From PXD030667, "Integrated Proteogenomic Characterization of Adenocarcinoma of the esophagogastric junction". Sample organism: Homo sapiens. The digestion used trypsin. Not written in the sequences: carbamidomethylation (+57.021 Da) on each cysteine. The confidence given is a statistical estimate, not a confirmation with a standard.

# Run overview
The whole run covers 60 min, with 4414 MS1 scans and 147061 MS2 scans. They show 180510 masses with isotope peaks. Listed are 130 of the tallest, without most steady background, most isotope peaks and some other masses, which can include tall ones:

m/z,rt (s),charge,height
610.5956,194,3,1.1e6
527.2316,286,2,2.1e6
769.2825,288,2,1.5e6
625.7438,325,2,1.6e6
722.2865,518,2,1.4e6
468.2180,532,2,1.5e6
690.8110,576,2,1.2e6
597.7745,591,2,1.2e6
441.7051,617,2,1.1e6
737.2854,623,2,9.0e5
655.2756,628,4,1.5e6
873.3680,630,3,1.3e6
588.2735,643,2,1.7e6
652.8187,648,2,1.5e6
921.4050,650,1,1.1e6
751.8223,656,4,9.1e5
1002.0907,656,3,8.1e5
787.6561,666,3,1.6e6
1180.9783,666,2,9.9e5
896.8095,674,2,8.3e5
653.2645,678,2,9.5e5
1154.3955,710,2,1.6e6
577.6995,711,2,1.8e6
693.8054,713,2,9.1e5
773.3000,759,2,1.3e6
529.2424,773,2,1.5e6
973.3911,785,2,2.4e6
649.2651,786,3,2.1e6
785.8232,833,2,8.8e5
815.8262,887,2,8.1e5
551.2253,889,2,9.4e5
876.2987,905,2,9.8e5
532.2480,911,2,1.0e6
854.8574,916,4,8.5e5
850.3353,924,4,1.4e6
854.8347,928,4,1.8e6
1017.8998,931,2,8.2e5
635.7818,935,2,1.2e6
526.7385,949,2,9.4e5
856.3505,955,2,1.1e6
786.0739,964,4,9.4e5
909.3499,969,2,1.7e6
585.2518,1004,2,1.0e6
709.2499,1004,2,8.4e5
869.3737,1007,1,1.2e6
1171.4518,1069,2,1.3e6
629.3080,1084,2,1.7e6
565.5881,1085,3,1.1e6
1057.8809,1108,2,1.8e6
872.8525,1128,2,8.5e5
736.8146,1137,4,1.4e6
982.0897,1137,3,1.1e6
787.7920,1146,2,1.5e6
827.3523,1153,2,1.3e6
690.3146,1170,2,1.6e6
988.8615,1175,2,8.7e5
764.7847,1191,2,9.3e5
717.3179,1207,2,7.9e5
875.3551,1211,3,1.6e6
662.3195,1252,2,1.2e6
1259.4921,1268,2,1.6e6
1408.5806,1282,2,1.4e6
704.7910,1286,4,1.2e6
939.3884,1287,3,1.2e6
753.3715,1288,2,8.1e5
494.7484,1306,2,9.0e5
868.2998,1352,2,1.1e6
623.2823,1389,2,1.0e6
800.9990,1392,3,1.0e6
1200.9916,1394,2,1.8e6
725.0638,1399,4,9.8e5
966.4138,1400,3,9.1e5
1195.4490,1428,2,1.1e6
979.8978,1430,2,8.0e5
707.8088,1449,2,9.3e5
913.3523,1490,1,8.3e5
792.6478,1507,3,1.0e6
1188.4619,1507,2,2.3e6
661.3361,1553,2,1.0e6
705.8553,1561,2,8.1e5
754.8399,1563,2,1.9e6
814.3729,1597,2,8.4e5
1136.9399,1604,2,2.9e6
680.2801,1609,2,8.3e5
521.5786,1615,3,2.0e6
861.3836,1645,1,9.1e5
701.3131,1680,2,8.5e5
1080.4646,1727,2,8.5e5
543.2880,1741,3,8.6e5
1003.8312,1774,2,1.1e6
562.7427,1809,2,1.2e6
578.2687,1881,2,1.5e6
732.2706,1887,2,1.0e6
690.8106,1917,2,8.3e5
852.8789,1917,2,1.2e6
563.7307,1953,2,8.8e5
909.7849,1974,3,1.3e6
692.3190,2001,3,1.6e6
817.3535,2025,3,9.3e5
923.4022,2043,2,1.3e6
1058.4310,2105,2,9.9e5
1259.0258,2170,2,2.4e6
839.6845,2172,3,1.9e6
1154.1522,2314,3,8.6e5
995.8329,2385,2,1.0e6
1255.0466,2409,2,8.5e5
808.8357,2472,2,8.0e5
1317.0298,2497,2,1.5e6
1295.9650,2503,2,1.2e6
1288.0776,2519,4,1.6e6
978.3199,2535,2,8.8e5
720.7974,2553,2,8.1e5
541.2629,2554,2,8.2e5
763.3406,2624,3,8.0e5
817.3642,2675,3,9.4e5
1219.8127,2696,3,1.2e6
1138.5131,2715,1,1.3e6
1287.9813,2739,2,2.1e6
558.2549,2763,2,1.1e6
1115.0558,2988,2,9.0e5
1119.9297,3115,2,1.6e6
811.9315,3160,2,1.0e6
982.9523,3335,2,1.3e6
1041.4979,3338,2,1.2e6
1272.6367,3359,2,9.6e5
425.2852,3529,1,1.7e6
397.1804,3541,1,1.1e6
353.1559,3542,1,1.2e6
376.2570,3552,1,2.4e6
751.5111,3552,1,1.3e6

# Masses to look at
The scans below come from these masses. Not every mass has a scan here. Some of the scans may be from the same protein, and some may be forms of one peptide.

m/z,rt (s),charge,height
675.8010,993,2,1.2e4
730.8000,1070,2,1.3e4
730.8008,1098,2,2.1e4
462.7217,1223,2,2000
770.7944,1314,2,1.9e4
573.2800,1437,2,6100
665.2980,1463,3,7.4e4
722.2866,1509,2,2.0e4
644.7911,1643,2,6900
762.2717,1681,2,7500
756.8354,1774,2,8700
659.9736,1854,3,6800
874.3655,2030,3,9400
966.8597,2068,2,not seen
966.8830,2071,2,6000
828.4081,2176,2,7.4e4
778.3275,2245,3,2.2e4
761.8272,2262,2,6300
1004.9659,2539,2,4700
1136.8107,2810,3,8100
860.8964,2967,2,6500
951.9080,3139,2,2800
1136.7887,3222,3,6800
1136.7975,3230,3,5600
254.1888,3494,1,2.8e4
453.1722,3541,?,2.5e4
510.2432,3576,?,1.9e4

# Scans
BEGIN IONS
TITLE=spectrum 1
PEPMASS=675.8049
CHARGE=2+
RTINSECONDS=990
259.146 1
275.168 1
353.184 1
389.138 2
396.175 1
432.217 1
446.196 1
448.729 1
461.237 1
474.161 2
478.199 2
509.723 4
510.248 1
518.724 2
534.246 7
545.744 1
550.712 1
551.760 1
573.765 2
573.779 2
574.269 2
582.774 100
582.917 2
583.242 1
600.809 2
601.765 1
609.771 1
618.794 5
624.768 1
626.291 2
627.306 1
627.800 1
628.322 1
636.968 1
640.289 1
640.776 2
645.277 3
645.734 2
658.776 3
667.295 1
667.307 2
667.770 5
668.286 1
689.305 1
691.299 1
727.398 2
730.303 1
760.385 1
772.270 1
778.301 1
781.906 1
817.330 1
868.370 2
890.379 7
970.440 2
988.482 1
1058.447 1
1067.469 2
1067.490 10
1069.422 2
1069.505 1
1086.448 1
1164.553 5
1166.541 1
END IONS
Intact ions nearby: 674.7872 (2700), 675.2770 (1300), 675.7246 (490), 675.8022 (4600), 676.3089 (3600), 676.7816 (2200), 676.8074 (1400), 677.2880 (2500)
Candidate: ADPPY[Phospho]THTIQK (0.98)
Source protein: Epidermal growth factor receptor kinase substrate 8 (EPS8, Q12929)
Assigned peaks: y9^2 582.774, y8 1067.490, y8^2 534.246, y9 1164.553, y9-NH3^2 574.269, y6 727.398, y7 970.440, y9-H2O^2 573.765, y10^2 640.289, prec-NH3^2 667.295, b9-H2O 1058.447, y2 275.168

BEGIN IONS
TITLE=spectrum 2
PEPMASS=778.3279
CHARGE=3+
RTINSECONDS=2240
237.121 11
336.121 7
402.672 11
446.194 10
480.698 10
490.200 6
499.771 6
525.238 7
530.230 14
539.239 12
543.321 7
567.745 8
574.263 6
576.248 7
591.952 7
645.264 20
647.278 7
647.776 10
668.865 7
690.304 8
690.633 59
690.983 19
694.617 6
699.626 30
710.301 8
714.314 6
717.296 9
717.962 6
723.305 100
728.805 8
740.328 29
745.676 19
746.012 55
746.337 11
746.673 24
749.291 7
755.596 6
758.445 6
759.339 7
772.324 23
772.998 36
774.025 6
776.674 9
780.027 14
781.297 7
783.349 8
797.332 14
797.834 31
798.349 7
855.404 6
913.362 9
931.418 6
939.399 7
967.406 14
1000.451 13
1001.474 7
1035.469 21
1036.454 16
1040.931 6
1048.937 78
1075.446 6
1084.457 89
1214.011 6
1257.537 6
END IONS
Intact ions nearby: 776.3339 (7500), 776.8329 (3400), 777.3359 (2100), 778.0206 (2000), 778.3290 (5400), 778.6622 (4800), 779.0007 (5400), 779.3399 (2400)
Candidate: RLS[Phospho]TEHSSVSEYHPADGYAF (0.40) or RLST[Phospho]EHSSVSEYHPADGYAF (0.25) or RLSTEHS[Phospho]SVSEYHPADGYAF (0.15) or RLSTEHSS[Phospho]VSEYHPADGYAF (0.10) or none of these (0.10)
Source protein: Epidermal growth factor receptor kinase substrate 8 (EPS8, Q12929)
Assigned peaks (first sequence): b19^2 1084.457, b18^2 1048.937, y7 740.328, prec-H2O^3 772.324, b19-H3PO4^2 1035.469, prec-H3PO4^3 745.676, b9-H2O^2 530.230, b17^2 967.406, b13^2 797.332, b9^2 539.239, y2 237.121, b6^2 402.672, b11^2 13C 647.776, b8-H2O^2 480.698, b7^2 446.194, b12^2 728.805, y10-H2O^2 576.248, b11^2 647.278, DGY internal 336.121, b19-H2O^2 1075.446

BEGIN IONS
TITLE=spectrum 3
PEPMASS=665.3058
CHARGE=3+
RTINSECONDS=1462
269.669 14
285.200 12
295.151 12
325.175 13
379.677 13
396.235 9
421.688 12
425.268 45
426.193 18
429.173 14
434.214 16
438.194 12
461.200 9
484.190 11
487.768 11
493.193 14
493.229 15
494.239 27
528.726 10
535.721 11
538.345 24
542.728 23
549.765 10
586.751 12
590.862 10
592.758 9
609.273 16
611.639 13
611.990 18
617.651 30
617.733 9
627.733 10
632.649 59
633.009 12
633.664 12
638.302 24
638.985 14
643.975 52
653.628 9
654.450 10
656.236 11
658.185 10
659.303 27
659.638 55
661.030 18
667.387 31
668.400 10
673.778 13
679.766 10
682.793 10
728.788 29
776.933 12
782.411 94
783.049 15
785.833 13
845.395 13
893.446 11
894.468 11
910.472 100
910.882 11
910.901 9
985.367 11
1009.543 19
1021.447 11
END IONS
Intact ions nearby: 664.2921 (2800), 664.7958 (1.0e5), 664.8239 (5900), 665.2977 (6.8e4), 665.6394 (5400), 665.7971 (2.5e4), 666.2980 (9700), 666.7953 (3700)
Candidate: RKS[Phospho]QM[Oxidation]EEVQDELIHR (0.99)
Source protein: Epidermal growth factor receptor kinase substrate 8 (EPS8, Q12929)
Assigned peaks: y7 910.472, y6 782.411, prec-H3PO4^3 632.649, prec-NH3^3 659.638, prec-CH4SO^3 643.975, y3 425.268, y5 667.387, b11^2 728.788, prec-H2O^3 659.303, y4 538.345, b8^2 542.728, y8 1009.543, b7^2 493.193, y2-NH3 295.151, b2 285.200, y7-NH3 893.446, b7 985.367, b7-H2O^2 484.190, y14-NH3^2 910.901

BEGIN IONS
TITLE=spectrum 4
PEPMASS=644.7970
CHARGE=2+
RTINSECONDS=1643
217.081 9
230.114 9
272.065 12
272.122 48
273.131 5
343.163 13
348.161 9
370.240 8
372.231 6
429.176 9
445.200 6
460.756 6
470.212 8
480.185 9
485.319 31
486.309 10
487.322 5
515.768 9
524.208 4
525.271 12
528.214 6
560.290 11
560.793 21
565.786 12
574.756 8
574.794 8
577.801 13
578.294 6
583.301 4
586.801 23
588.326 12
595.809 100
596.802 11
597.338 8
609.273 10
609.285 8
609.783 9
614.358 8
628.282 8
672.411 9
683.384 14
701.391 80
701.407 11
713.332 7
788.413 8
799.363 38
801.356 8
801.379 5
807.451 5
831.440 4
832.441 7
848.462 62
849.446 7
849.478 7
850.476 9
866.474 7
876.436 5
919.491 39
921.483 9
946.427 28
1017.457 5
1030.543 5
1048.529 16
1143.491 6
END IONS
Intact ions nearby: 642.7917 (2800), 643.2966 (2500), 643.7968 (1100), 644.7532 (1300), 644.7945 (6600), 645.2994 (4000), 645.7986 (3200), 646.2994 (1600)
Candidate: AAEAFSELS[Phospho]KR (0.99)
Source protein: Epidermal growth factor receptor kinase substrate 8 (EPS8, Q12929)
Assigned peaks: prec-H3PO4^2 595.809, y6-H3PO4 701.391, y7-H3PO4 848.462, b3 272.122, y8-H3PO4 919.491, y6 799.363, y4-H3PO4 485.319, y7 946.427, y9-H3PO4 1048.529, b4 343.163, y10-H3PO4^2 560.290, SE internal 217.081, y5-NH3^2 348.161, y10^2 13C 609.783, y10^2 609.285, y3 470.212, y5-H3PO4 614.358, y3-H3PO4 372.231, y8 1017.457, b8-H2O 801.379, y4 583.301

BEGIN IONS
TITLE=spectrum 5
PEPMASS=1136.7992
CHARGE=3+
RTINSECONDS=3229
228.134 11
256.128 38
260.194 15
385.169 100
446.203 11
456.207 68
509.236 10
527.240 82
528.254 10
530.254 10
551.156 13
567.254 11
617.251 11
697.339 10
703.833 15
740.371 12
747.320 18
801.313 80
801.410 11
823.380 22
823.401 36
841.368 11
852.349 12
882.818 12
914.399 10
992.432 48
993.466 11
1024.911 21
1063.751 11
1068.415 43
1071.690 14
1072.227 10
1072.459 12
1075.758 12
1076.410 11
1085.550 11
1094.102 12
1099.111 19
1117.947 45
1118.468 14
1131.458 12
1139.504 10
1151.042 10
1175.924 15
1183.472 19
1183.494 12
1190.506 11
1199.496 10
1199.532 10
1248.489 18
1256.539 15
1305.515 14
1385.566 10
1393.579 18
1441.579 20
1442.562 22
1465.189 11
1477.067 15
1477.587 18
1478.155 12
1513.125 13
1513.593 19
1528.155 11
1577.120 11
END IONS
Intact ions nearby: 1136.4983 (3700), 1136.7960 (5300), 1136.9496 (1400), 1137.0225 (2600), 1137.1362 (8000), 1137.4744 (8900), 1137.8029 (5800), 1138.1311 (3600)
Candidate: [Acetyl]-AAAEAANCIMEVSCGQAESS[Phospho]EKPNAEDMTSK (0.45) or [Acetyl]-AAAEAANCIMEVSCGQAES[Phospho]SEKPNAEDMTSK (0.40) or none of these (0.15)
Source protein: Isoform 3 of Protein arginine N-methyltransferase 1 (PRMT1, Q99873-3) (or a close relative)
Assigned peaks (first sequence): b4 385.169, b6 527.240, b8 801.313, b5 456.207, y9 992.432, y20^2 1117.947, y19^2 1068.415, b3 256.128, y18^2 1024.911, y25^2 1441.579, y30^3 1099.111, b23-H2O^2 1248.489, y26^2 1477.067, b12-NH3 1256.539, b24-H2O^2 1305.515, y15^2 852.349, a3 228.134, y28^2 1577.120, y28-H3PO4^2 1528.155, b6-H2O 509.236, b9 914.399

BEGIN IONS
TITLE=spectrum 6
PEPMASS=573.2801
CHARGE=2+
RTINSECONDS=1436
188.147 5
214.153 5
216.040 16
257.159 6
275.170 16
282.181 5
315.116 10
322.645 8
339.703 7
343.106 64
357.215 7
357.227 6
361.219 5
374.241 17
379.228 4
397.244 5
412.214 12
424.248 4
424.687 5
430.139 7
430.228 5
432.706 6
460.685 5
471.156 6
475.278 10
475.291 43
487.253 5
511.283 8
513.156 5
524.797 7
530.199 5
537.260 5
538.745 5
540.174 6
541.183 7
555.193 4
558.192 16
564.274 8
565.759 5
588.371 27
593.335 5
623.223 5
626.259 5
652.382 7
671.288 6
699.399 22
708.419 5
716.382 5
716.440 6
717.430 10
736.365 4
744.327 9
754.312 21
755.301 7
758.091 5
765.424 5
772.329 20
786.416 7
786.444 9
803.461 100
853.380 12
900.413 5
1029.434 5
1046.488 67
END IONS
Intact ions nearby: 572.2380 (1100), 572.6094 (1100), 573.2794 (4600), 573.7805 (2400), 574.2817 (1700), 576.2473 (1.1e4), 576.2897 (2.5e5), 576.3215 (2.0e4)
Candidate: VY[Phospho]SQITVQK (0.99)
Source protein: Epidermal growth factor receptor kinase substrate 8 (EPS8, Q12929)
Assigned peaks: y7 803.461, y8 1046.488, b2 343.106, y4 475.291, y5 588.371, y6-NH3 699.399, b6-H2O 754.312, b6 772.329, y3 374.241, y2 275.170, b4 558.192, b7-H2O 853.380, a2 315.116, y7-NH3 786.444, prec-H2O^2 564.274, b3 430.139, b6-NH3 755.301, y3-NH3 357.215, y2-H2O 257.159, y6 716.440, b5 671.288, a4 530.199, SQIT internal 430.228

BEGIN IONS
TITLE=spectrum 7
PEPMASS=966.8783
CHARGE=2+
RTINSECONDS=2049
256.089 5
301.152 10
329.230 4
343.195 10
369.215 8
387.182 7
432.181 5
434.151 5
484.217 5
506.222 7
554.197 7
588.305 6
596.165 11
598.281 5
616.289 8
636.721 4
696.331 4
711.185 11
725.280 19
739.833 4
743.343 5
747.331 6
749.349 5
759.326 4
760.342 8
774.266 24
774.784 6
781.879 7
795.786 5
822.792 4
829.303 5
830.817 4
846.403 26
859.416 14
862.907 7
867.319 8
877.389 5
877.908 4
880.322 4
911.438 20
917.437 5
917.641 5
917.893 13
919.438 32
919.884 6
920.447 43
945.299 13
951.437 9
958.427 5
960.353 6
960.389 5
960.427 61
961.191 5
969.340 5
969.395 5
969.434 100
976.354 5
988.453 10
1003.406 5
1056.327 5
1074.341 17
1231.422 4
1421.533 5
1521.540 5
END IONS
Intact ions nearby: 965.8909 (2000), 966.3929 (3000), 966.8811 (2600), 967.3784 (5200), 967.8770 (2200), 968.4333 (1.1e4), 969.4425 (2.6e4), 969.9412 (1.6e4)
Candidate: ISAAASDSGVESFDEGSS[Phospho]H (0.60) or ISAAASDSGVESFDEGS[Phospho]SH (0.30)
Source protein: Epidermal growth factor receptor kinase substrate 8 (EPS8, Q12929)
Assigned peaks (first sequence): y9 1074.341, b10 859.416, y8 945.299, prec-H3PO4^2 917.893, y5 596.165, y6 711.185, b4 343.195, b11 988.453, b7 616.289, b9 760.342, y9-H2O 1056.327, y9-H3PO4 976.354, y15^2 795.786, y14-H3PO4 1421.533, b7-H2O 598.281

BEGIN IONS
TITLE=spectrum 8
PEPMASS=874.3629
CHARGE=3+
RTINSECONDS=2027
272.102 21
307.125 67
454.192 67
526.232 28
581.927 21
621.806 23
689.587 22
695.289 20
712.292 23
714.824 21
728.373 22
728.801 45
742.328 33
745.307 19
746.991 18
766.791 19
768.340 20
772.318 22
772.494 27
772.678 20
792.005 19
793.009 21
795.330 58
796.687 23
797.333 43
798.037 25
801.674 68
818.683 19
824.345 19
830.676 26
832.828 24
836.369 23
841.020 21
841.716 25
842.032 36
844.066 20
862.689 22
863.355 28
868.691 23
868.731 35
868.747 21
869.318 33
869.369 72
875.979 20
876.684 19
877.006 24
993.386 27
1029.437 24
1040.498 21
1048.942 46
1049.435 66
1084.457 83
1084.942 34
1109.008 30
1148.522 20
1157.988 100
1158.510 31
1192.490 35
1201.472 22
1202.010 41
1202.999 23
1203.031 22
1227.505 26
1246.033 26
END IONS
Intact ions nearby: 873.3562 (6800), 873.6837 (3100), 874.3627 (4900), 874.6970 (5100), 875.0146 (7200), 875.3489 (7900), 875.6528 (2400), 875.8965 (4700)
Candidate: RLSTEHSSVSEY[Phospho]HPADGYAFSSN (0.15) or RLSTEHSSVS[Phospho]EYHPADGYAFSSN (0.10) or RLSTEHS[Phospho]SVSEYHPADGYAFSSN (0.10) or RLSTEHSS[Phospho]VSEYHPADGYAFSSN (0.10) or none of these (0.55)
Source protein: Epidermal growth factor receptor kinase substrate 8 (EPS8, Q12929), if the peptide is right
Assigned peaks (first sequence): b20^2 1157.988, b19^2 1084.457, y3 307.125, y4 454.192, b18^2 13C 1049.435, b18^2 1048.942, b12^2 728.801, b13^2 797.333, b21-H2O^2 1192.490, prec-H3PO4^3 841.716, prec-NH3^3 868.691, y7 745.307

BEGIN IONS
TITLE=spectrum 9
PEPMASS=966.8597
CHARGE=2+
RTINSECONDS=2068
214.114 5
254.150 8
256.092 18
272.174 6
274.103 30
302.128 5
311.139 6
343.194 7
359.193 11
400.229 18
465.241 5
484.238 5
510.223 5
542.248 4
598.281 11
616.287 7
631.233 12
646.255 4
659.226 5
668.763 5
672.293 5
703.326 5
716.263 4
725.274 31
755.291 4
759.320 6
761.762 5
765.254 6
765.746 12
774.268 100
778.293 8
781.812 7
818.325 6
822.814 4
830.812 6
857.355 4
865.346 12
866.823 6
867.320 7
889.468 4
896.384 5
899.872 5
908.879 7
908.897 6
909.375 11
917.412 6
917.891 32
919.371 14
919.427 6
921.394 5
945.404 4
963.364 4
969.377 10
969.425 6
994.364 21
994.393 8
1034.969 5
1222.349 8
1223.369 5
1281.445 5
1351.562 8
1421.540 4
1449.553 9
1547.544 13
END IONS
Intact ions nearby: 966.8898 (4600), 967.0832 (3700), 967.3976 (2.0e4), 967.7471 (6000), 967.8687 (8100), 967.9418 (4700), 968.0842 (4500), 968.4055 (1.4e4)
Candidate: ISAAASDS[Phospho]GVESFDEGSSH (0.65) or ISAAASDSGVES[Phospho]FDEGSSH (0.10) or ISAAAS[Phospho]DSGVESFDEGSSH (0.10)
Source protein: Epidermal growth factor receptor kinase substrate 8 (EPS8, Q12929)
Assigned peaks (first sequence): prec-H3PO4^2 917.891, y9 994.364, y6 631.233, b7-H2O 598.281, b3-H2O 254.150, y7 778.293, y17^2 13C 867.320, b4 343.194, b7 616.287, y17^2 866.823, y12^2 659.226, y14-H3PO4 1421.540

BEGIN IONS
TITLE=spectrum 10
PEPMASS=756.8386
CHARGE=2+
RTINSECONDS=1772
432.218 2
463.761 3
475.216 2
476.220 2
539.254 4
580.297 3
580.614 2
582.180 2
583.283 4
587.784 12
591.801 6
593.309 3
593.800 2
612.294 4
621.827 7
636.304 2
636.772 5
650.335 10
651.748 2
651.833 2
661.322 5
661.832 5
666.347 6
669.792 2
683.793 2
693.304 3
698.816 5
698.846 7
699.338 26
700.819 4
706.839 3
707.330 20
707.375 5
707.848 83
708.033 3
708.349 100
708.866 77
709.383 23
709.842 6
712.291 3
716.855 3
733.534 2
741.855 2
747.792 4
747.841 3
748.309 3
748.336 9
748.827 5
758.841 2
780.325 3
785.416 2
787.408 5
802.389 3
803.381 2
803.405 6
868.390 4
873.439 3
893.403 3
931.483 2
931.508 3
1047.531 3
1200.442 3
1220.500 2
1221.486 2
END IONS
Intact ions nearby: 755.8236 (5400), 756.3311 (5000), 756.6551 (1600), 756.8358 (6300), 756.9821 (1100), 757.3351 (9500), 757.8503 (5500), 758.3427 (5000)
Candidate: none found

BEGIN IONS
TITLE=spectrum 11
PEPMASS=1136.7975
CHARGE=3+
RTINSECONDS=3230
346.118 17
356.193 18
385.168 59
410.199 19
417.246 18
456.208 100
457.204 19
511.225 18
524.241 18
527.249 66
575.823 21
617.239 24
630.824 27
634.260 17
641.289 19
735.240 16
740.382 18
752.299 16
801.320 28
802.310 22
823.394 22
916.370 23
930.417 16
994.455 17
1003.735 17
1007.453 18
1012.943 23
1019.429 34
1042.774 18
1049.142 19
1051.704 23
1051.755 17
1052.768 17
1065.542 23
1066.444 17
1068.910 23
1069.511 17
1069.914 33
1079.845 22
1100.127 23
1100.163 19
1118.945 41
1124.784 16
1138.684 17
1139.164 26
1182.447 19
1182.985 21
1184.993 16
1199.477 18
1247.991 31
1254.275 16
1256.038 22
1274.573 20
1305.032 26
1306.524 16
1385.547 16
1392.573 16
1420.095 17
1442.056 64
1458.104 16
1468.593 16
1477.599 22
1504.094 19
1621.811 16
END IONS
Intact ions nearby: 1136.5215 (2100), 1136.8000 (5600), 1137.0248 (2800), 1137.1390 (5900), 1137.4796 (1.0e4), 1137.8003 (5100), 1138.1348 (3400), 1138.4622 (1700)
Candidate: [Acetyl]-AAAEAANCIMEVSCGQAESS[Phospho]EKPNAEDMTSK (0.25) or [Acetyl]-AAAEAANCIMEVSCGQAESSEKPNAEDMTS[Phospho]K (0.25) or [Acetyl]-AAAEAANCIMEVSCGQAES[Phospho]SEKPNAEDMTSK (0.25) or [Acetyl]-AAAEAANCIMEVSCGQAESSEKPNAEDMT[Phospho]SK (0.10)
Source protein: Isoform 3 of Protein arginine N-methyltransferase 1 (PRMT1, Q99873-3) (or a close relative)
Assigned peaks (first sequence): b5 456.208, b6 527.249, b4 385.168, y19-H3PO4^2 1019.429, y22^2 1247.991, b8 801.320, y16^2 916.370, y27-NH3^2 1504.094, b7 641.289, ANC internal 346.118, y28^3 1051.755, y13^2 752.299, y25-H3PO4^2 1392.573, y26-NH3^2 1468.593

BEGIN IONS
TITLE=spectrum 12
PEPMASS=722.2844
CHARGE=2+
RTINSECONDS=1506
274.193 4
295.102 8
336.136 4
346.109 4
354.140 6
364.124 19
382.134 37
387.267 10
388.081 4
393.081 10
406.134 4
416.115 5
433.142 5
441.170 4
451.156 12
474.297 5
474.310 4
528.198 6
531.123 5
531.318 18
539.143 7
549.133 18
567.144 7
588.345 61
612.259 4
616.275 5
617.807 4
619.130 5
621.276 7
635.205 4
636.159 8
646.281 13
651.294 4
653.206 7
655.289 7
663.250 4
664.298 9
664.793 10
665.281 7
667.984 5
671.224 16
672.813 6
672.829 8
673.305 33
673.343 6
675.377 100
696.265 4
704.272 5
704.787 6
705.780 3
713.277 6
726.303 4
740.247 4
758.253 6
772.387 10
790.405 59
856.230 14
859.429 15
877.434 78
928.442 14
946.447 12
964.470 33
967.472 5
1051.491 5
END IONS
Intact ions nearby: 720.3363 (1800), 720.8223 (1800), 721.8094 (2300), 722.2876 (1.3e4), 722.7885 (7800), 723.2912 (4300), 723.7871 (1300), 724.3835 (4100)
Candidate: [Gln->pyro-Glu]-QNS[Phospho]SSSDSGGSIVR (0.98)
Source protein: Epidermal growth factor receptor kinase substrate 8 (EPS8, Q12929)
Assigned peaks: y7 675.377, y9 877.434, y6 588.345, y8 790.405, b4-H3PO4 382.134, y10 964.470, prec-H3PO4^2 673.305, y5 531.318, b5-H2O 549.133, b7-H3PO4 671.224, y9-H2O 859.429, b8 856.230, y10-H2O 946.447, y3 387.267, b3 393.081, y8-H2O 772.387, b3-H3PO4 295.102, b6-H2O 636.159, b5 567.144, b8-H3PO4 758.253, prec-H2O^2 713.277, y4 474.297, y11 1051.491, y2 274.193

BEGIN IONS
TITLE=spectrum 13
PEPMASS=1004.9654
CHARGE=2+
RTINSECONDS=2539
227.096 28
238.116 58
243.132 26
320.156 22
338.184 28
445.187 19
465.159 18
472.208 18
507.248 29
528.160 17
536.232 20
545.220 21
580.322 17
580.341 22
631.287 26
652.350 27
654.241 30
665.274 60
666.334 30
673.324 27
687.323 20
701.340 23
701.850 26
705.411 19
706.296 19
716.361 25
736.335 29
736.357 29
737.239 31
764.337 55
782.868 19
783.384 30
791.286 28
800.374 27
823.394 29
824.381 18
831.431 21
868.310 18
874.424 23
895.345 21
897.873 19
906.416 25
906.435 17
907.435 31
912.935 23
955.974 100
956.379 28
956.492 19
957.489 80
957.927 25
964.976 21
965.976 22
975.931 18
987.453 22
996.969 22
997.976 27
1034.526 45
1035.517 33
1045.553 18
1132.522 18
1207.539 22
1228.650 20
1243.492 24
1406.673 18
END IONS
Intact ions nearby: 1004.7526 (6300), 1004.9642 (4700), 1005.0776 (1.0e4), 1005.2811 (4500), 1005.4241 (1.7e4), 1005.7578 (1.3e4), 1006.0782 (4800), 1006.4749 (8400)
Candidate: LSEDYGVLKT[Phospho]DEGIAYR (0.99)
Source protein: Peroxiredoxin-2 (PRDX2, P32119)
Assigned peaks: prec-H3PO4^2 955.974, b6 665.274, b7 764.337, y9-H3PO4 1034.526, y7 823.394, y2 338.184, y12-H3PO4^2 652.350, y12^2 701.340, y13^2 782.868, b4 445.187, EDYG internal 465.159, y9 1132.522, y8-H3PO4 906.435

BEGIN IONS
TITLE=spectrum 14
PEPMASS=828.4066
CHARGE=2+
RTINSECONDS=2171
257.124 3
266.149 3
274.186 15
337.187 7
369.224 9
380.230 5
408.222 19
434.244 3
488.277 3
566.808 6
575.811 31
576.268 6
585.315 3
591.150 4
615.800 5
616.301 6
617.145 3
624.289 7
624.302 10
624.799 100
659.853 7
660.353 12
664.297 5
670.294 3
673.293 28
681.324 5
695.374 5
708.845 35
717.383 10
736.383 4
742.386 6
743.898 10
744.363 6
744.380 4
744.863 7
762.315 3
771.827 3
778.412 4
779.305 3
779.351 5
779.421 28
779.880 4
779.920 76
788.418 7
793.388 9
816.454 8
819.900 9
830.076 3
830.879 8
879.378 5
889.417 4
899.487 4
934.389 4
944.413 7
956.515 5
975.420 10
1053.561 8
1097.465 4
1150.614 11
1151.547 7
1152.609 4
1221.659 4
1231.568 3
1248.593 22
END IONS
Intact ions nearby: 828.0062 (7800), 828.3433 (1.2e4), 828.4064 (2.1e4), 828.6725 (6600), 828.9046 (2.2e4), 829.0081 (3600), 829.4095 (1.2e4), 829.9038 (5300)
Candidate: APAPAPPGT[Phospho]VTQVDVR (0.98)
Source protein: Epidermal growth factor receptor kinase substrate 8 (EPS8, Q12929)
Assigned peaks: y11^2 624.799, y13^2 708.845, y11-H3PO4^2 575.811, prec-H3PO4^2 779.421, y11 1248.593, b5 408.222, y2 274.186, y11-H3PO4 1150.614, y6 717.383, y15-H3PO4^2 743.898, prec-NH3^2 819.900, y7 816.454, y10-H3PO4 1053.561, b4 337.187, y13-H3PO4^2 659.853, y10 1151.547, y14^2 13C 744.863, y11-H2O^2 13C 616.301, b9-H3PO4 742.386, y14^2 744.363, y10^2 576.268, y11-H2O^2 615.800, y14-H3PO4^2 695.374, y9-H3PO4 956.515, a5 380.230, y12-H3PO4 1221.659, y8-H3PO4 899.487, y4 488.277, y11-NH3 1231.568, PAP internal 266.149

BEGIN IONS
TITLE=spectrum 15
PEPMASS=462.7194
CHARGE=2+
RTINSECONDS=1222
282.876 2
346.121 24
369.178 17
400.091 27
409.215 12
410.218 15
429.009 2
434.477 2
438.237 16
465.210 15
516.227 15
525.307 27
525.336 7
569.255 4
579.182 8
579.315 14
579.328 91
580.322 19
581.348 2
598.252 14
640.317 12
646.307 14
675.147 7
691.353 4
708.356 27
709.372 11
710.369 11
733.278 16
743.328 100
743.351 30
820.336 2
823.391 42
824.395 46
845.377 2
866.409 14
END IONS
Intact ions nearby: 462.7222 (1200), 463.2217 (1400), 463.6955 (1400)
Candidate: TDEGIAYR (0.95)
Source protein: Peroxiredoxin-2 (PRDX2, P32119)
Assigned peaks: y5 579.328, y7 823.391, y6 708.356, b3 346.121, b5 516.227, y3 409.215, b6-H2O 569.255

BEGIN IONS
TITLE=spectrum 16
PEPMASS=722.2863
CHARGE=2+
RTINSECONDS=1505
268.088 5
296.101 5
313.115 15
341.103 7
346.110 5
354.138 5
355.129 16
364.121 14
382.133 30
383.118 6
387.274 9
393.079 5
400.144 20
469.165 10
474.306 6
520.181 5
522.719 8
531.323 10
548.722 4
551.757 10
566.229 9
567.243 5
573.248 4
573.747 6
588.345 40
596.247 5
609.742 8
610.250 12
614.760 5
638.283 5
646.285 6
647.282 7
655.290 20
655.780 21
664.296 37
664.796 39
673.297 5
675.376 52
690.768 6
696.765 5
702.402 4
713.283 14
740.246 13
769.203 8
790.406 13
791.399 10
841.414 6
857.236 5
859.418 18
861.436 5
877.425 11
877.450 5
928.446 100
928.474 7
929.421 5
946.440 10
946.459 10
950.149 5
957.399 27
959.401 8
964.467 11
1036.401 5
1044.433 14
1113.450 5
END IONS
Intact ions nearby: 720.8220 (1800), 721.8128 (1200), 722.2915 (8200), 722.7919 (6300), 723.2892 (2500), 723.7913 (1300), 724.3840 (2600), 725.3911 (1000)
Same precursor as scan 12 and at about the same time. A modification may sit on another residue here, which would move the fragments between the two sites. Recurring here: that scan's y3, y4, y5, y6, y7 and y8.
Candidate: [Gln->pyro-Glu]-QNSSSS[Phospho]DSGGSIVR (0.95)
Source protein: Epidermal growth factor receptor kinase substrate 8 (EPS8, Q12929)
Assigned peaks: y7 675.376, y6 588.345, b4-H2O 382.133, y9 957.399, b4 400.144, y9-H3PO4 859.418, b3 313.115, y10 1044.433, prec-H2O^2 713.283, y8 790.406, b5-H2O 469.165, y5 531.323, y10-H3PO4 946.459, y11^2 566.229, y3 387.274, y10^2 522.719, b7 769.203, y4 474.306, b4-NH3 383.118, prec-H3PO4^2 673.297, y11-H2O 1113.450

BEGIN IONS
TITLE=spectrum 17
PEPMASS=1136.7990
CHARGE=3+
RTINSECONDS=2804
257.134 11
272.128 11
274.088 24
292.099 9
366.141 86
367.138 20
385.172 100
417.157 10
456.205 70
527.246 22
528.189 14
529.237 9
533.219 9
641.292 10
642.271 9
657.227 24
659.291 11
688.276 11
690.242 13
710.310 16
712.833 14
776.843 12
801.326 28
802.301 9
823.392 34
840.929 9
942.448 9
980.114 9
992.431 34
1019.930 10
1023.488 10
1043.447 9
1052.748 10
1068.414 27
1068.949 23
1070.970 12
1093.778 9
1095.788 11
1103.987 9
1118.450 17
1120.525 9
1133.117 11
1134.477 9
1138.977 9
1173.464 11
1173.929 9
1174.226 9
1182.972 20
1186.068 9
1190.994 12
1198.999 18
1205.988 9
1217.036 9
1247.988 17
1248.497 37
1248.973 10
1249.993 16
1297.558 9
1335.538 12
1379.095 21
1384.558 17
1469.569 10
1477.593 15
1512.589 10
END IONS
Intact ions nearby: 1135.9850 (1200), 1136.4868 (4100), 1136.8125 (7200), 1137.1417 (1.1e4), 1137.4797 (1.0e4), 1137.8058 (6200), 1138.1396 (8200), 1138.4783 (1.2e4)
Candidate: [Acetyl]-AAAEAANCIMEVS[Phospho]CGQAESSEKPNAEDMTSK (0.50) or [Acetyl]-AAAEAANCIMEVSCGQAES[Phospho]SEKPNAEDMTSK (0.20) or [Acetyl]-AAAEAANCIMEVSCGQAESS[Phospho]EKPNAEDMTSK (0.20)
Source protein: Isoform 3 of Protein arginine N-methyltransferase 1 (PRMT1, Q99873-3) (or a close relative)
Assigned peaks (first sequence): b4 385.172, b5 456.205, b23-H2O^2 1248.497, y9 992.431, b8 801.326, y19^2 1068.414, y20-H3PO4^2 1068.949, b6 527.246, y22-H3PO4^2 1198.999, y22^2 1247.988, y24^2 1384.558, y6 710.310, y14^2 776.843, y24-H3PO4^2 1335.538, y21-H2O^2 1173.464, b23-NH3^2 1248.973, y27^2 1512.589, AANC internal 417.157, b7 641.292, y10 1120.525

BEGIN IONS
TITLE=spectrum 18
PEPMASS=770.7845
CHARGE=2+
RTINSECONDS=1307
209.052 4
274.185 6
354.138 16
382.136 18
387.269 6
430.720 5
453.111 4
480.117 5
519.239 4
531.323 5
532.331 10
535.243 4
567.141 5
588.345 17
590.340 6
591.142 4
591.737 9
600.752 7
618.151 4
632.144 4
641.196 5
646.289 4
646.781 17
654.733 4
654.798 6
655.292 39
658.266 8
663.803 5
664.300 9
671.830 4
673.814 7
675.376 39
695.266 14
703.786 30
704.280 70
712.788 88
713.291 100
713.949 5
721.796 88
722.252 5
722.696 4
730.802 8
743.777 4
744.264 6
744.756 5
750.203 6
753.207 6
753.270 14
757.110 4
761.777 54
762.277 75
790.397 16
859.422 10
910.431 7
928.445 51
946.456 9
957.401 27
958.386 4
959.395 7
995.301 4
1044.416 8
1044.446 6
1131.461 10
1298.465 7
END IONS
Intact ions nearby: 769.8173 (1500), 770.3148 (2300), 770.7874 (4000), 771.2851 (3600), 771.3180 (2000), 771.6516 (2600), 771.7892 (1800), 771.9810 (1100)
Against scan 16, this peptide measures about 97.00 Da heavier. The peaks in common include scan 16's y3, y5, y6, y7, y8, y9 and y10.
Candidate: QNS[Phospho]SSS[Phospho]DSGGSIVR (0.95) or QNSS[Phospho]SS[Phospho]DSGGSIVR (0.05)
Source protein: Epidermal growth factor receptor kinase substrate 8 (EPS8, Q12929)
Assigned peaks (first sequence): prec-H3PO4^2 721.796, prec-NH3^2 762.277, prec-H2O^2 761.777, y7 675.376, y9 957.401, y6 588.345, y8 790.397, y11 1131.461, y9-H3PO4 859.422, y10-H3PO4 946.456, y12 1298.465, y12-H3PO4^2 600.752, y2 274.185, y10 1044.446, y3 387.269, b5-NH3 567.141, b4-NH3 480.117, y5 531.323

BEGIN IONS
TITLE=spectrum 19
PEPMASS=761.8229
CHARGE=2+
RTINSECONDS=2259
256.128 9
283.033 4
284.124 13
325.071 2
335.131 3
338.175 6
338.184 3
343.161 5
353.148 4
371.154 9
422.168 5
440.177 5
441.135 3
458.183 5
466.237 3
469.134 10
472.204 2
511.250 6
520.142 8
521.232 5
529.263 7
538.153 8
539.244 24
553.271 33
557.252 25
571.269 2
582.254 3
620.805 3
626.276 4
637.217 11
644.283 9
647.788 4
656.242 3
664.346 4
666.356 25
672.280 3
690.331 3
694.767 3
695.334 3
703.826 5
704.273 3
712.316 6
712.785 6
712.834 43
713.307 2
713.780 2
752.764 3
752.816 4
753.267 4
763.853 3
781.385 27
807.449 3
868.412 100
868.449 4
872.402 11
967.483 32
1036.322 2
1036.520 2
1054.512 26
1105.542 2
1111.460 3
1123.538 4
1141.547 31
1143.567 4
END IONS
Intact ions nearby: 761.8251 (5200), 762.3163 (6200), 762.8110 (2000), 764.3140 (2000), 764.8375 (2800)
Candidate: DS[Phospho]VSSVSDISQYR (0.99)
Source protein: Epidermal growth factor receptor kinase substrate 8 (EPS8, Q12929)
Assigned peaks: y7 868.412, prec-H3PO4^2 712.834, y4 553.271, y8 967.483, y10 1141.547, y6 781.385, y9 1054.512, y5 666.356, b6-H3PO4 557.252, b3-H3PO4 284.124, b6-H2O 637.217, b9-H3PO4 872.402, b4 469.134, b4-H3PO4 371.154, b7-H3PO4 644.283, b5-H2O 538.153, b5-H3PO4 458.183, y10-H2O 1123.538, prec-H2O^2 752.816, b2 283.033, y3 466.237, y2 338.184, a4 441.135, y11^2 620.805, y10^2 571.269, y9-H2O 1036.520

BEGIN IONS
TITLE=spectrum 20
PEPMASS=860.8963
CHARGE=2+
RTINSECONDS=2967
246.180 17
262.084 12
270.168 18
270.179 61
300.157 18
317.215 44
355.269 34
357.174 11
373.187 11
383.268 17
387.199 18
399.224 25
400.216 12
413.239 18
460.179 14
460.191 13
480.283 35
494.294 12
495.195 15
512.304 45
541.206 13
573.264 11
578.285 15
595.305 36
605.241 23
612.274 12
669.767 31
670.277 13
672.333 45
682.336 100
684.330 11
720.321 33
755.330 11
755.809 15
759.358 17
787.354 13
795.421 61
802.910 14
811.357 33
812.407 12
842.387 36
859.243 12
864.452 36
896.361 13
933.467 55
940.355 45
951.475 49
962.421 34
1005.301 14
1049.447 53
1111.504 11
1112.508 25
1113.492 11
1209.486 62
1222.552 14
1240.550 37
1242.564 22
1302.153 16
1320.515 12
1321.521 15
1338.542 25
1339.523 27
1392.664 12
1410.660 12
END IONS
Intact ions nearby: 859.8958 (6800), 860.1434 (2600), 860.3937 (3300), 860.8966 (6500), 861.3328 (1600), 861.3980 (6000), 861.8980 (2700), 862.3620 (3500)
Candidate: VIGIECSS[Phospho]ISDYAVK (0.99)
Source protein: Isoform 3 of Protein arginine N-methyltransferase 1 (PRMT1, Q99873-3) (or a close relative)
Assigned peaks: y6 682.336, y10 1209.486, y7 795.421, b3 270.179, y9 1049.447, y9-H3PO4 951.475, b5 512.304, b6 672.333, y3 317.215, y11-H3PO4 1240.550, y8-H3PO4 864.452, y5 595.305, y4 480.283, y8 962.421, a4 355.269, y14^2 811.357, y11^2 669.767, y11 1338.542, y10^2 605.241, IGIE internal 413.239, b7 759.358, b4 383.268, y2 246.180, y5-NH3 578.285, y11-H2O 13C 1321.521, y13-H3PO4 1410.660, b5-H2O 494.294, y11-H2O 1320.515, y10-H3PO4 1111.504

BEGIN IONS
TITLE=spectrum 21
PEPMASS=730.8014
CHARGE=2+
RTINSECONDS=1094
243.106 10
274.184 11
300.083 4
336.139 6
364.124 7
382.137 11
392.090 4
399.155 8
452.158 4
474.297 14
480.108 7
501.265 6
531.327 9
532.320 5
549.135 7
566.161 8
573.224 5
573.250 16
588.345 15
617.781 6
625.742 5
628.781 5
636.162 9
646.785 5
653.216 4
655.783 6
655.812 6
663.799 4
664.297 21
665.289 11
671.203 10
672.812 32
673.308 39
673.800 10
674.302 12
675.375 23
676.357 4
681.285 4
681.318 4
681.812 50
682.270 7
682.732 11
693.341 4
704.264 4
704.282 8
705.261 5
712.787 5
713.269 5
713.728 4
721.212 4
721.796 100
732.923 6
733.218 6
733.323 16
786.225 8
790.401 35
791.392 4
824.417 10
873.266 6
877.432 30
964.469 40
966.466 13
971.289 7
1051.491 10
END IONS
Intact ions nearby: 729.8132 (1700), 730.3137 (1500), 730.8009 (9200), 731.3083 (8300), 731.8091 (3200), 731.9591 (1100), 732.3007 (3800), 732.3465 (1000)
Against scan 18, the neutral mass is about 79.97 Da lighter. Shared peaks include scan 18's y2, y5, y6, y7 and y8. Shifted by that mass: scan 18's y9 to 877.432, y10 to 964.469, y11 to 1051.491.
Candidate: QNS[Phospho]SSSDSGGSIVR (0.90) or QNSS[Phospho]SSDSGGSIVR (0.10)
Source protein: Epidermal growth factor receptor kinase substrate 8 (EPS8, Q12929)
Assigned peaks (first sequence): prec-H2O^2 721.796, prec-H3PO4^2 681.812, y10 964.469, y8 790.401, y9 877.432, y7 675.375, y6 588.345, y4 474.297, y2 274.184, y11 1051.491, b2 243.106, b6 671.203, y5 531.327, b5-H2O 566.161, b4-H3PO4 399.155, b7 786.225, b4-NH3 480.108, y13-H3PO4^2 617.781, b8 873.266, b6-H3PO4 573.224, b3-H2O 392.090

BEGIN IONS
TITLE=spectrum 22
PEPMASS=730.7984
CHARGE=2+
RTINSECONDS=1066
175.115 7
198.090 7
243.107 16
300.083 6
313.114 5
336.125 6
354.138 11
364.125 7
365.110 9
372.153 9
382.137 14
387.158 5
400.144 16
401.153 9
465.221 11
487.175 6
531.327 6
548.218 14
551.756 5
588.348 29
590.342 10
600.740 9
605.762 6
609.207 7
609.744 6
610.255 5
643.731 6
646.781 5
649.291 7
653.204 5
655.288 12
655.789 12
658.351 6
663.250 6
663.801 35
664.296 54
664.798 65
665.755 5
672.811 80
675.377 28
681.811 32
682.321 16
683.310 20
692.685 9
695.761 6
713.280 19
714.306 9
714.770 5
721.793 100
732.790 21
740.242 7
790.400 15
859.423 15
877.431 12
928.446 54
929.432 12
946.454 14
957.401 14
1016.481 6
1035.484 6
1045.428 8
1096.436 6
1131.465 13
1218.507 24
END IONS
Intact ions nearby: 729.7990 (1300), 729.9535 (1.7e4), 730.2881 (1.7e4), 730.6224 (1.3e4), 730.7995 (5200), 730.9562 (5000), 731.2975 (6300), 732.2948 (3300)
The same precursor as scan 21 and at about the same time. A modification may sit on another residue here, which would move the fragments between the two sites. The peaks in common include that scan's b2, y5, y6, y7 and y8.
Candidate: QNSSSS[Phospho]DSGGSIVR (0.95)
Source protein: Epidermal growth factor receptor kinase substrate 8 (EPS8, Q12929)
Assigned peaks: prec-H2O^2 721.793, prec-H3PO4^2 681.811, y6 588.348, y7 675.377, y12 1218.507, b4-NH3 400.144, b2 243.107, y8 790.400, y9-H3PO4 859.423, y10-H3PO4 946.454, y9 957.401, y11 1131.465, y12-H2O^2 600.740, b5-NH3 487.175, y5 531.327, y7-NH3 658.351, y12^2 609.744, b3-NH3 313.114, b6-H2O 653.204

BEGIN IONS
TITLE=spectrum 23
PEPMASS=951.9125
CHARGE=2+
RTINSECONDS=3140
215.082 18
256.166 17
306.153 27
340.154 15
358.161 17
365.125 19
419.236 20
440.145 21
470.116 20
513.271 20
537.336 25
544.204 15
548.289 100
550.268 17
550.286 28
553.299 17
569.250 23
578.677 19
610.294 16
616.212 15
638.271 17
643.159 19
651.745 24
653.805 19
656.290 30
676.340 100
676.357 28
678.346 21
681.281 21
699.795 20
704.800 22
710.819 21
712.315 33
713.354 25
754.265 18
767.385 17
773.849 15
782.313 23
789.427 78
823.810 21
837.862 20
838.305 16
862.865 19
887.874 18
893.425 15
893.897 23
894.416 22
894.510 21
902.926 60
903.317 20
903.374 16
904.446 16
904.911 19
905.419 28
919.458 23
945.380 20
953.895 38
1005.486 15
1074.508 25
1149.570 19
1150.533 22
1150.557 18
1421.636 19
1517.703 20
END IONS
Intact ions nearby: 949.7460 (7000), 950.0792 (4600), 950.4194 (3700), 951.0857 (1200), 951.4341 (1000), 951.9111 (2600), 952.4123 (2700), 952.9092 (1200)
Candidate: AALEDS[Phospho]SGSSELQEIMR (0.75) or AALEDSS[Phospho]GSSELQEIMR (0.20)
Source protein: Epidermal growth factor receptor kinase substrate 8 (EPS8, Q12929)
Assigned peaks (first sequence): y5 676.340, y4 548.289, y6 789.427, prec-H3PO4^2 902.926, b7-H3PO4 656.290, y9-H2O 1074.508, b6-H3PO4 569.250, y13-H3PO4^2 710.819, y3 419.236, y10 1149.570, b7 754.265, LED internal 358.161, b3 256.166, y11-NH3^2 610.294, y8 1005.486

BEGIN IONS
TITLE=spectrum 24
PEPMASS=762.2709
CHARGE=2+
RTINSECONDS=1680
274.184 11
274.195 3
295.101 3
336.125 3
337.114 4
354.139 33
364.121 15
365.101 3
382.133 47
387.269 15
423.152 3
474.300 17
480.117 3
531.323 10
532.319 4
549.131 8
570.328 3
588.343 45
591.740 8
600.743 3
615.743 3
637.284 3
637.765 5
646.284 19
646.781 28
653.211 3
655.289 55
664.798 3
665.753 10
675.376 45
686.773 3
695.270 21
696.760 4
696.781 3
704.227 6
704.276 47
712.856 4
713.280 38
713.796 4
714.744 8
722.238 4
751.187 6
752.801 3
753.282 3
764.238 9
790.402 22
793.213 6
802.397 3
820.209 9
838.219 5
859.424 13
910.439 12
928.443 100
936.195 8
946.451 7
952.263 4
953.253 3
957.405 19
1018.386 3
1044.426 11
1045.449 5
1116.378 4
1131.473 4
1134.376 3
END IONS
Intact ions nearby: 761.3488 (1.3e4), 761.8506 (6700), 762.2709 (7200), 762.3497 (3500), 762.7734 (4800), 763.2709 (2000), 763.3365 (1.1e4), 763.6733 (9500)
Relative to scan 16, this peptide measures about 79.97 Da heavier. Recurring here: that scan's y3, y4, y5, y6, y7, y8, y9 and y10. Shifted by that mass: that scan's b4 to 480.117.
Candidate: [Gln->pyro-Glu]-QNS[Phospho]SSS[Phospho]DSGGSIVR (0.85) or [Gln->pyro-Glu]-QNSS[Phospho]SS[Phospho]DSGGSIVR (0.10)
Source protein: Epidermal growth factor receptor kinase substrate 8 (EPS8, Q12929)
Assigned peaks (first sequence): b4-H3PO4 382.133, y6 588.343, y7 675.376, prec-H3PO4^2 713.280, y8 790.402, y9 957.405, y4 474.300, y3 387.269, y9-H3PO4 859.424, y10 1044.426, y2 274.184, y5 531.323, b5-H2O 549.131, b8 936.195, y10-H3PO4 946.451, b7-H3PO4 751.187, b8-H3PO4 838.219, b10-H3PO4 952.263, y11 1131.473, y12-H3PO4^2 600.743, b3-H3PO4 295.101, y6-H2O 570.328, b4 480.117

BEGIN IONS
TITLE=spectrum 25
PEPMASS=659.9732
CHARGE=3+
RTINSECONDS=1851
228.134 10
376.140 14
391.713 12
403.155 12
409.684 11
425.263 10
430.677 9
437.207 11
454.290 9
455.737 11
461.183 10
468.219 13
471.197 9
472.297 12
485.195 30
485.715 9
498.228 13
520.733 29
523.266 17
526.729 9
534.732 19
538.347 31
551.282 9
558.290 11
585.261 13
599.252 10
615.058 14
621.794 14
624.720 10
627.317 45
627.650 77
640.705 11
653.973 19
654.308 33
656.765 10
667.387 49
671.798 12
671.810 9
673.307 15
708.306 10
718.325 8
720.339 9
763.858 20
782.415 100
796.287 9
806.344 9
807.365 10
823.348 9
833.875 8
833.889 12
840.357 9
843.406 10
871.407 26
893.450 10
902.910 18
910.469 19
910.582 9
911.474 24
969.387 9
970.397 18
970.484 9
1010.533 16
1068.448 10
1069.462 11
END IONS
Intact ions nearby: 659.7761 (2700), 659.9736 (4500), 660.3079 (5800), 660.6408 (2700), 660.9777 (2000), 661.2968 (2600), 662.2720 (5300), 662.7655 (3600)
Against scan 3, the neutral mass is about 16.00 Da lighter. Recurring here: that scan's y3, y4, y5, y6 and y7. Shifted by that mass, divided by the ion's charge: that scan's b7 to 969.387, b7^2 to 485.195, b8^2 to 534.732.
Candidate: RKS[Phospho]QMEEVQDELIHR (0.99)
Source protein: Epidermal growth factor receptor kinase substrate 8 (EPS8, Q12929)
Assigned peaks: y6 782.415, prec-H3PO4^3 13C 627.650, y5 667.387, prec-H3PO4^3 627.317, prec-NH3^3 654.308, y4 538.347, b7^2 485.195, b7-H3PO4 871.407, y12^2 763.858, b8^2 534.732, prec-H2O^3 653.973, y7 910.469, y14-NH3^2 902.910, y6^2 391.713, y7^2 455.737, y3 425.263, b8 1068.448, VQ internal 228.134, y7-NH3 893.450, b8-H3PO4 970.484, b7 969.387, b6 840.357, b11-H3PO4^2 671.810, b13^2 833.875

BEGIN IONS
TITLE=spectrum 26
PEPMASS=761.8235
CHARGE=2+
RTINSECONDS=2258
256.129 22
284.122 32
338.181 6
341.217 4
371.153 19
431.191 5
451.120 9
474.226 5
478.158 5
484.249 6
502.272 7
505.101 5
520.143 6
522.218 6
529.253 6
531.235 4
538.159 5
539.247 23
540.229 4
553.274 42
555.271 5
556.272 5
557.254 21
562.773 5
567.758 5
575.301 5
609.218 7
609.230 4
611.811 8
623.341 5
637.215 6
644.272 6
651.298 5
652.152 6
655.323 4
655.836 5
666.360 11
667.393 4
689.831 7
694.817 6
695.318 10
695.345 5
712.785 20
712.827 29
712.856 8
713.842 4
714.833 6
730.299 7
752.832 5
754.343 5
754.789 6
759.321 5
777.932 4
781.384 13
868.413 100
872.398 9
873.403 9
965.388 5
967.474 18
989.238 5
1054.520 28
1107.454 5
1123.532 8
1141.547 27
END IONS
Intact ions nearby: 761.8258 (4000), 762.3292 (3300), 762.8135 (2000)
Same precursor as scan 19 and at about the same time. Recurring here: that scan's y2, y4, y5, y6, y7, y8, y9 and y10.
Candidate: DS[Phospho]VSSVSDISQYR (0.95)
Source protein: Epidermal growth factor receptor kinase substrate 8 (EPS8, Q12929)
Assigned peaks: y7 868.413, y4 553.274, b3-H3PO4 284.122, prec-H3PO4^2 712.827, y9 1054.520, y10 1141.547, b6-H3PO4 557.254, b4-H3PO4 371.153, y8 967.474, y6 781.384, y5 666.360, y12-H2O^2 695.318, b9-H3PO4 13C 873.403, b4-H2O 451.120, b9-H3PO4 872.398, y10-H2O 1123.532, y11-H2O^2 611.811, b6-H2O 637.215, y2 338.181, y8^2 484.249, b5-H2O 538.159, y10-NH3^2 562.773, prec-H2O^2 752.832, b8-H3PO4 759.321, y12-H3PO4^2 655.323

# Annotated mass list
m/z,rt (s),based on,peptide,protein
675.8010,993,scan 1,ADPPY[Phospho]THTIQK,EPS8
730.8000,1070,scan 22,QNSSSS[Phospho]DSGGSIVR,EPS8
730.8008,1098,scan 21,QNS[Phospho]SSSDSGGSIVR (site uncertain),EPS8
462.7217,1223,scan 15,TDEGIAYR,PRDX2
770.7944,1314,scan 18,QNS[Phospho]SSS[Phospho]DSGGSIVR (site uncertain),EPS8
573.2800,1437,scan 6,VY[Phospho]SQITVQK,EPS8
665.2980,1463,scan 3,RKS[Phospho]QM[Oxidation]EEVQDELIHR,EPS8
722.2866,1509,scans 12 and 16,[Gln->pyro-Glu]-QNS[Phospho]SSSDSGGSIVR,EPS8
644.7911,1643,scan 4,AAEAFSELS[Phospho]KR,EPS8
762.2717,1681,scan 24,[Gln->pyro-Glu]-QNS[Phospho]SSS[Phospho]DSGGSIVR (site uncertain),EPS8
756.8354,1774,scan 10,unlabelled,-
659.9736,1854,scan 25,RKS[Phospho]QMEEVQDELIHR,EPS8
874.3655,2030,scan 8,RLSTEHSSVSEY[Phospho]HPADGYAFSSN (only a guess),"EPS8, if the peptide is right"
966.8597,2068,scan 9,ISAAASDS[Phospho]GVESFDEGSSH (site uncertain),EPS8
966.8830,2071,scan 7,ISAAASDSGVESFDEGSS[Phospho]H (site uncertain),EPS8
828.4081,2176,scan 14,APAPAPPGT[Phospho]VTQVDVR,EPS8
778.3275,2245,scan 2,RLS[Phospho]TEHSSVSEYHPADGYAF (site uncertain),EPS8
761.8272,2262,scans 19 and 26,DS[Phospho]VSSVSDISQYR,EPS8
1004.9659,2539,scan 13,LSEDYGVLKT[Phospho]DEGIAYR,PRDX2
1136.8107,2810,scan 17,[Acetyl]-AAAEAANCIMEVS[Phospho]CGQAESSEKPNAEDMTSK (site uncertain),PRMT1 (or a close relative)
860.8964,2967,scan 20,VIGIECSS[Phospho]ISDYAVK,PRMT1 (or a close relative)
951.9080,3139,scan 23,AALEDS[Phospho]SGSSELQEIMR (site uncertain),EPS8
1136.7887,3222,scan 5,[Acetyl]-AAAEAANCIMEVSCGQAESS[Phospho]EKPNAEDMTSK (site uncertain),PRMT1 (or a close relative)
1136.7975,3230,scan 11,[Acetyl]-AAAEAANCIMEVSCGQAESS[Phospho]EKPNAEDMTSK (site uncertain),PRMT1 (or a close relative)
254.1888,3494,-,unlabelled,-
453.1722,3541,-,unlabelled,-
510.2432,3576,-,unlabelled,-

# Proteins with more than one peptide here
- Scans 1, 2, 3, 4, 6, 7, 9, 12, 14, 16, 18, 19, 21, 22, 23, 24, 25 and 26: 10 peptides of Epidermal growth factor receptor kinase substrate 8 (EPS8, Q12929). These scans cover residues 54-66, 215-230, 290-300, 474-493, 598-608, 657-670, 683-697, 773-798 and 804-822 of its 822 residues. Scan 8 may belong here too.
- Scans 5, 11, 17 and 20: 2 peptides of Isoform 3 of Protein arginine N-methyltransferase 1 (PRMT1, Q99873-3). These scans cover residues 2-32 and 96-110 of its 353 residues. Each could also come from a close relative.
- Scans 13 and 15: 2 peptides of Peroxiredoxin-2 (PRDX2, P32119). These scans cover residues 111-127 of its 198 residues.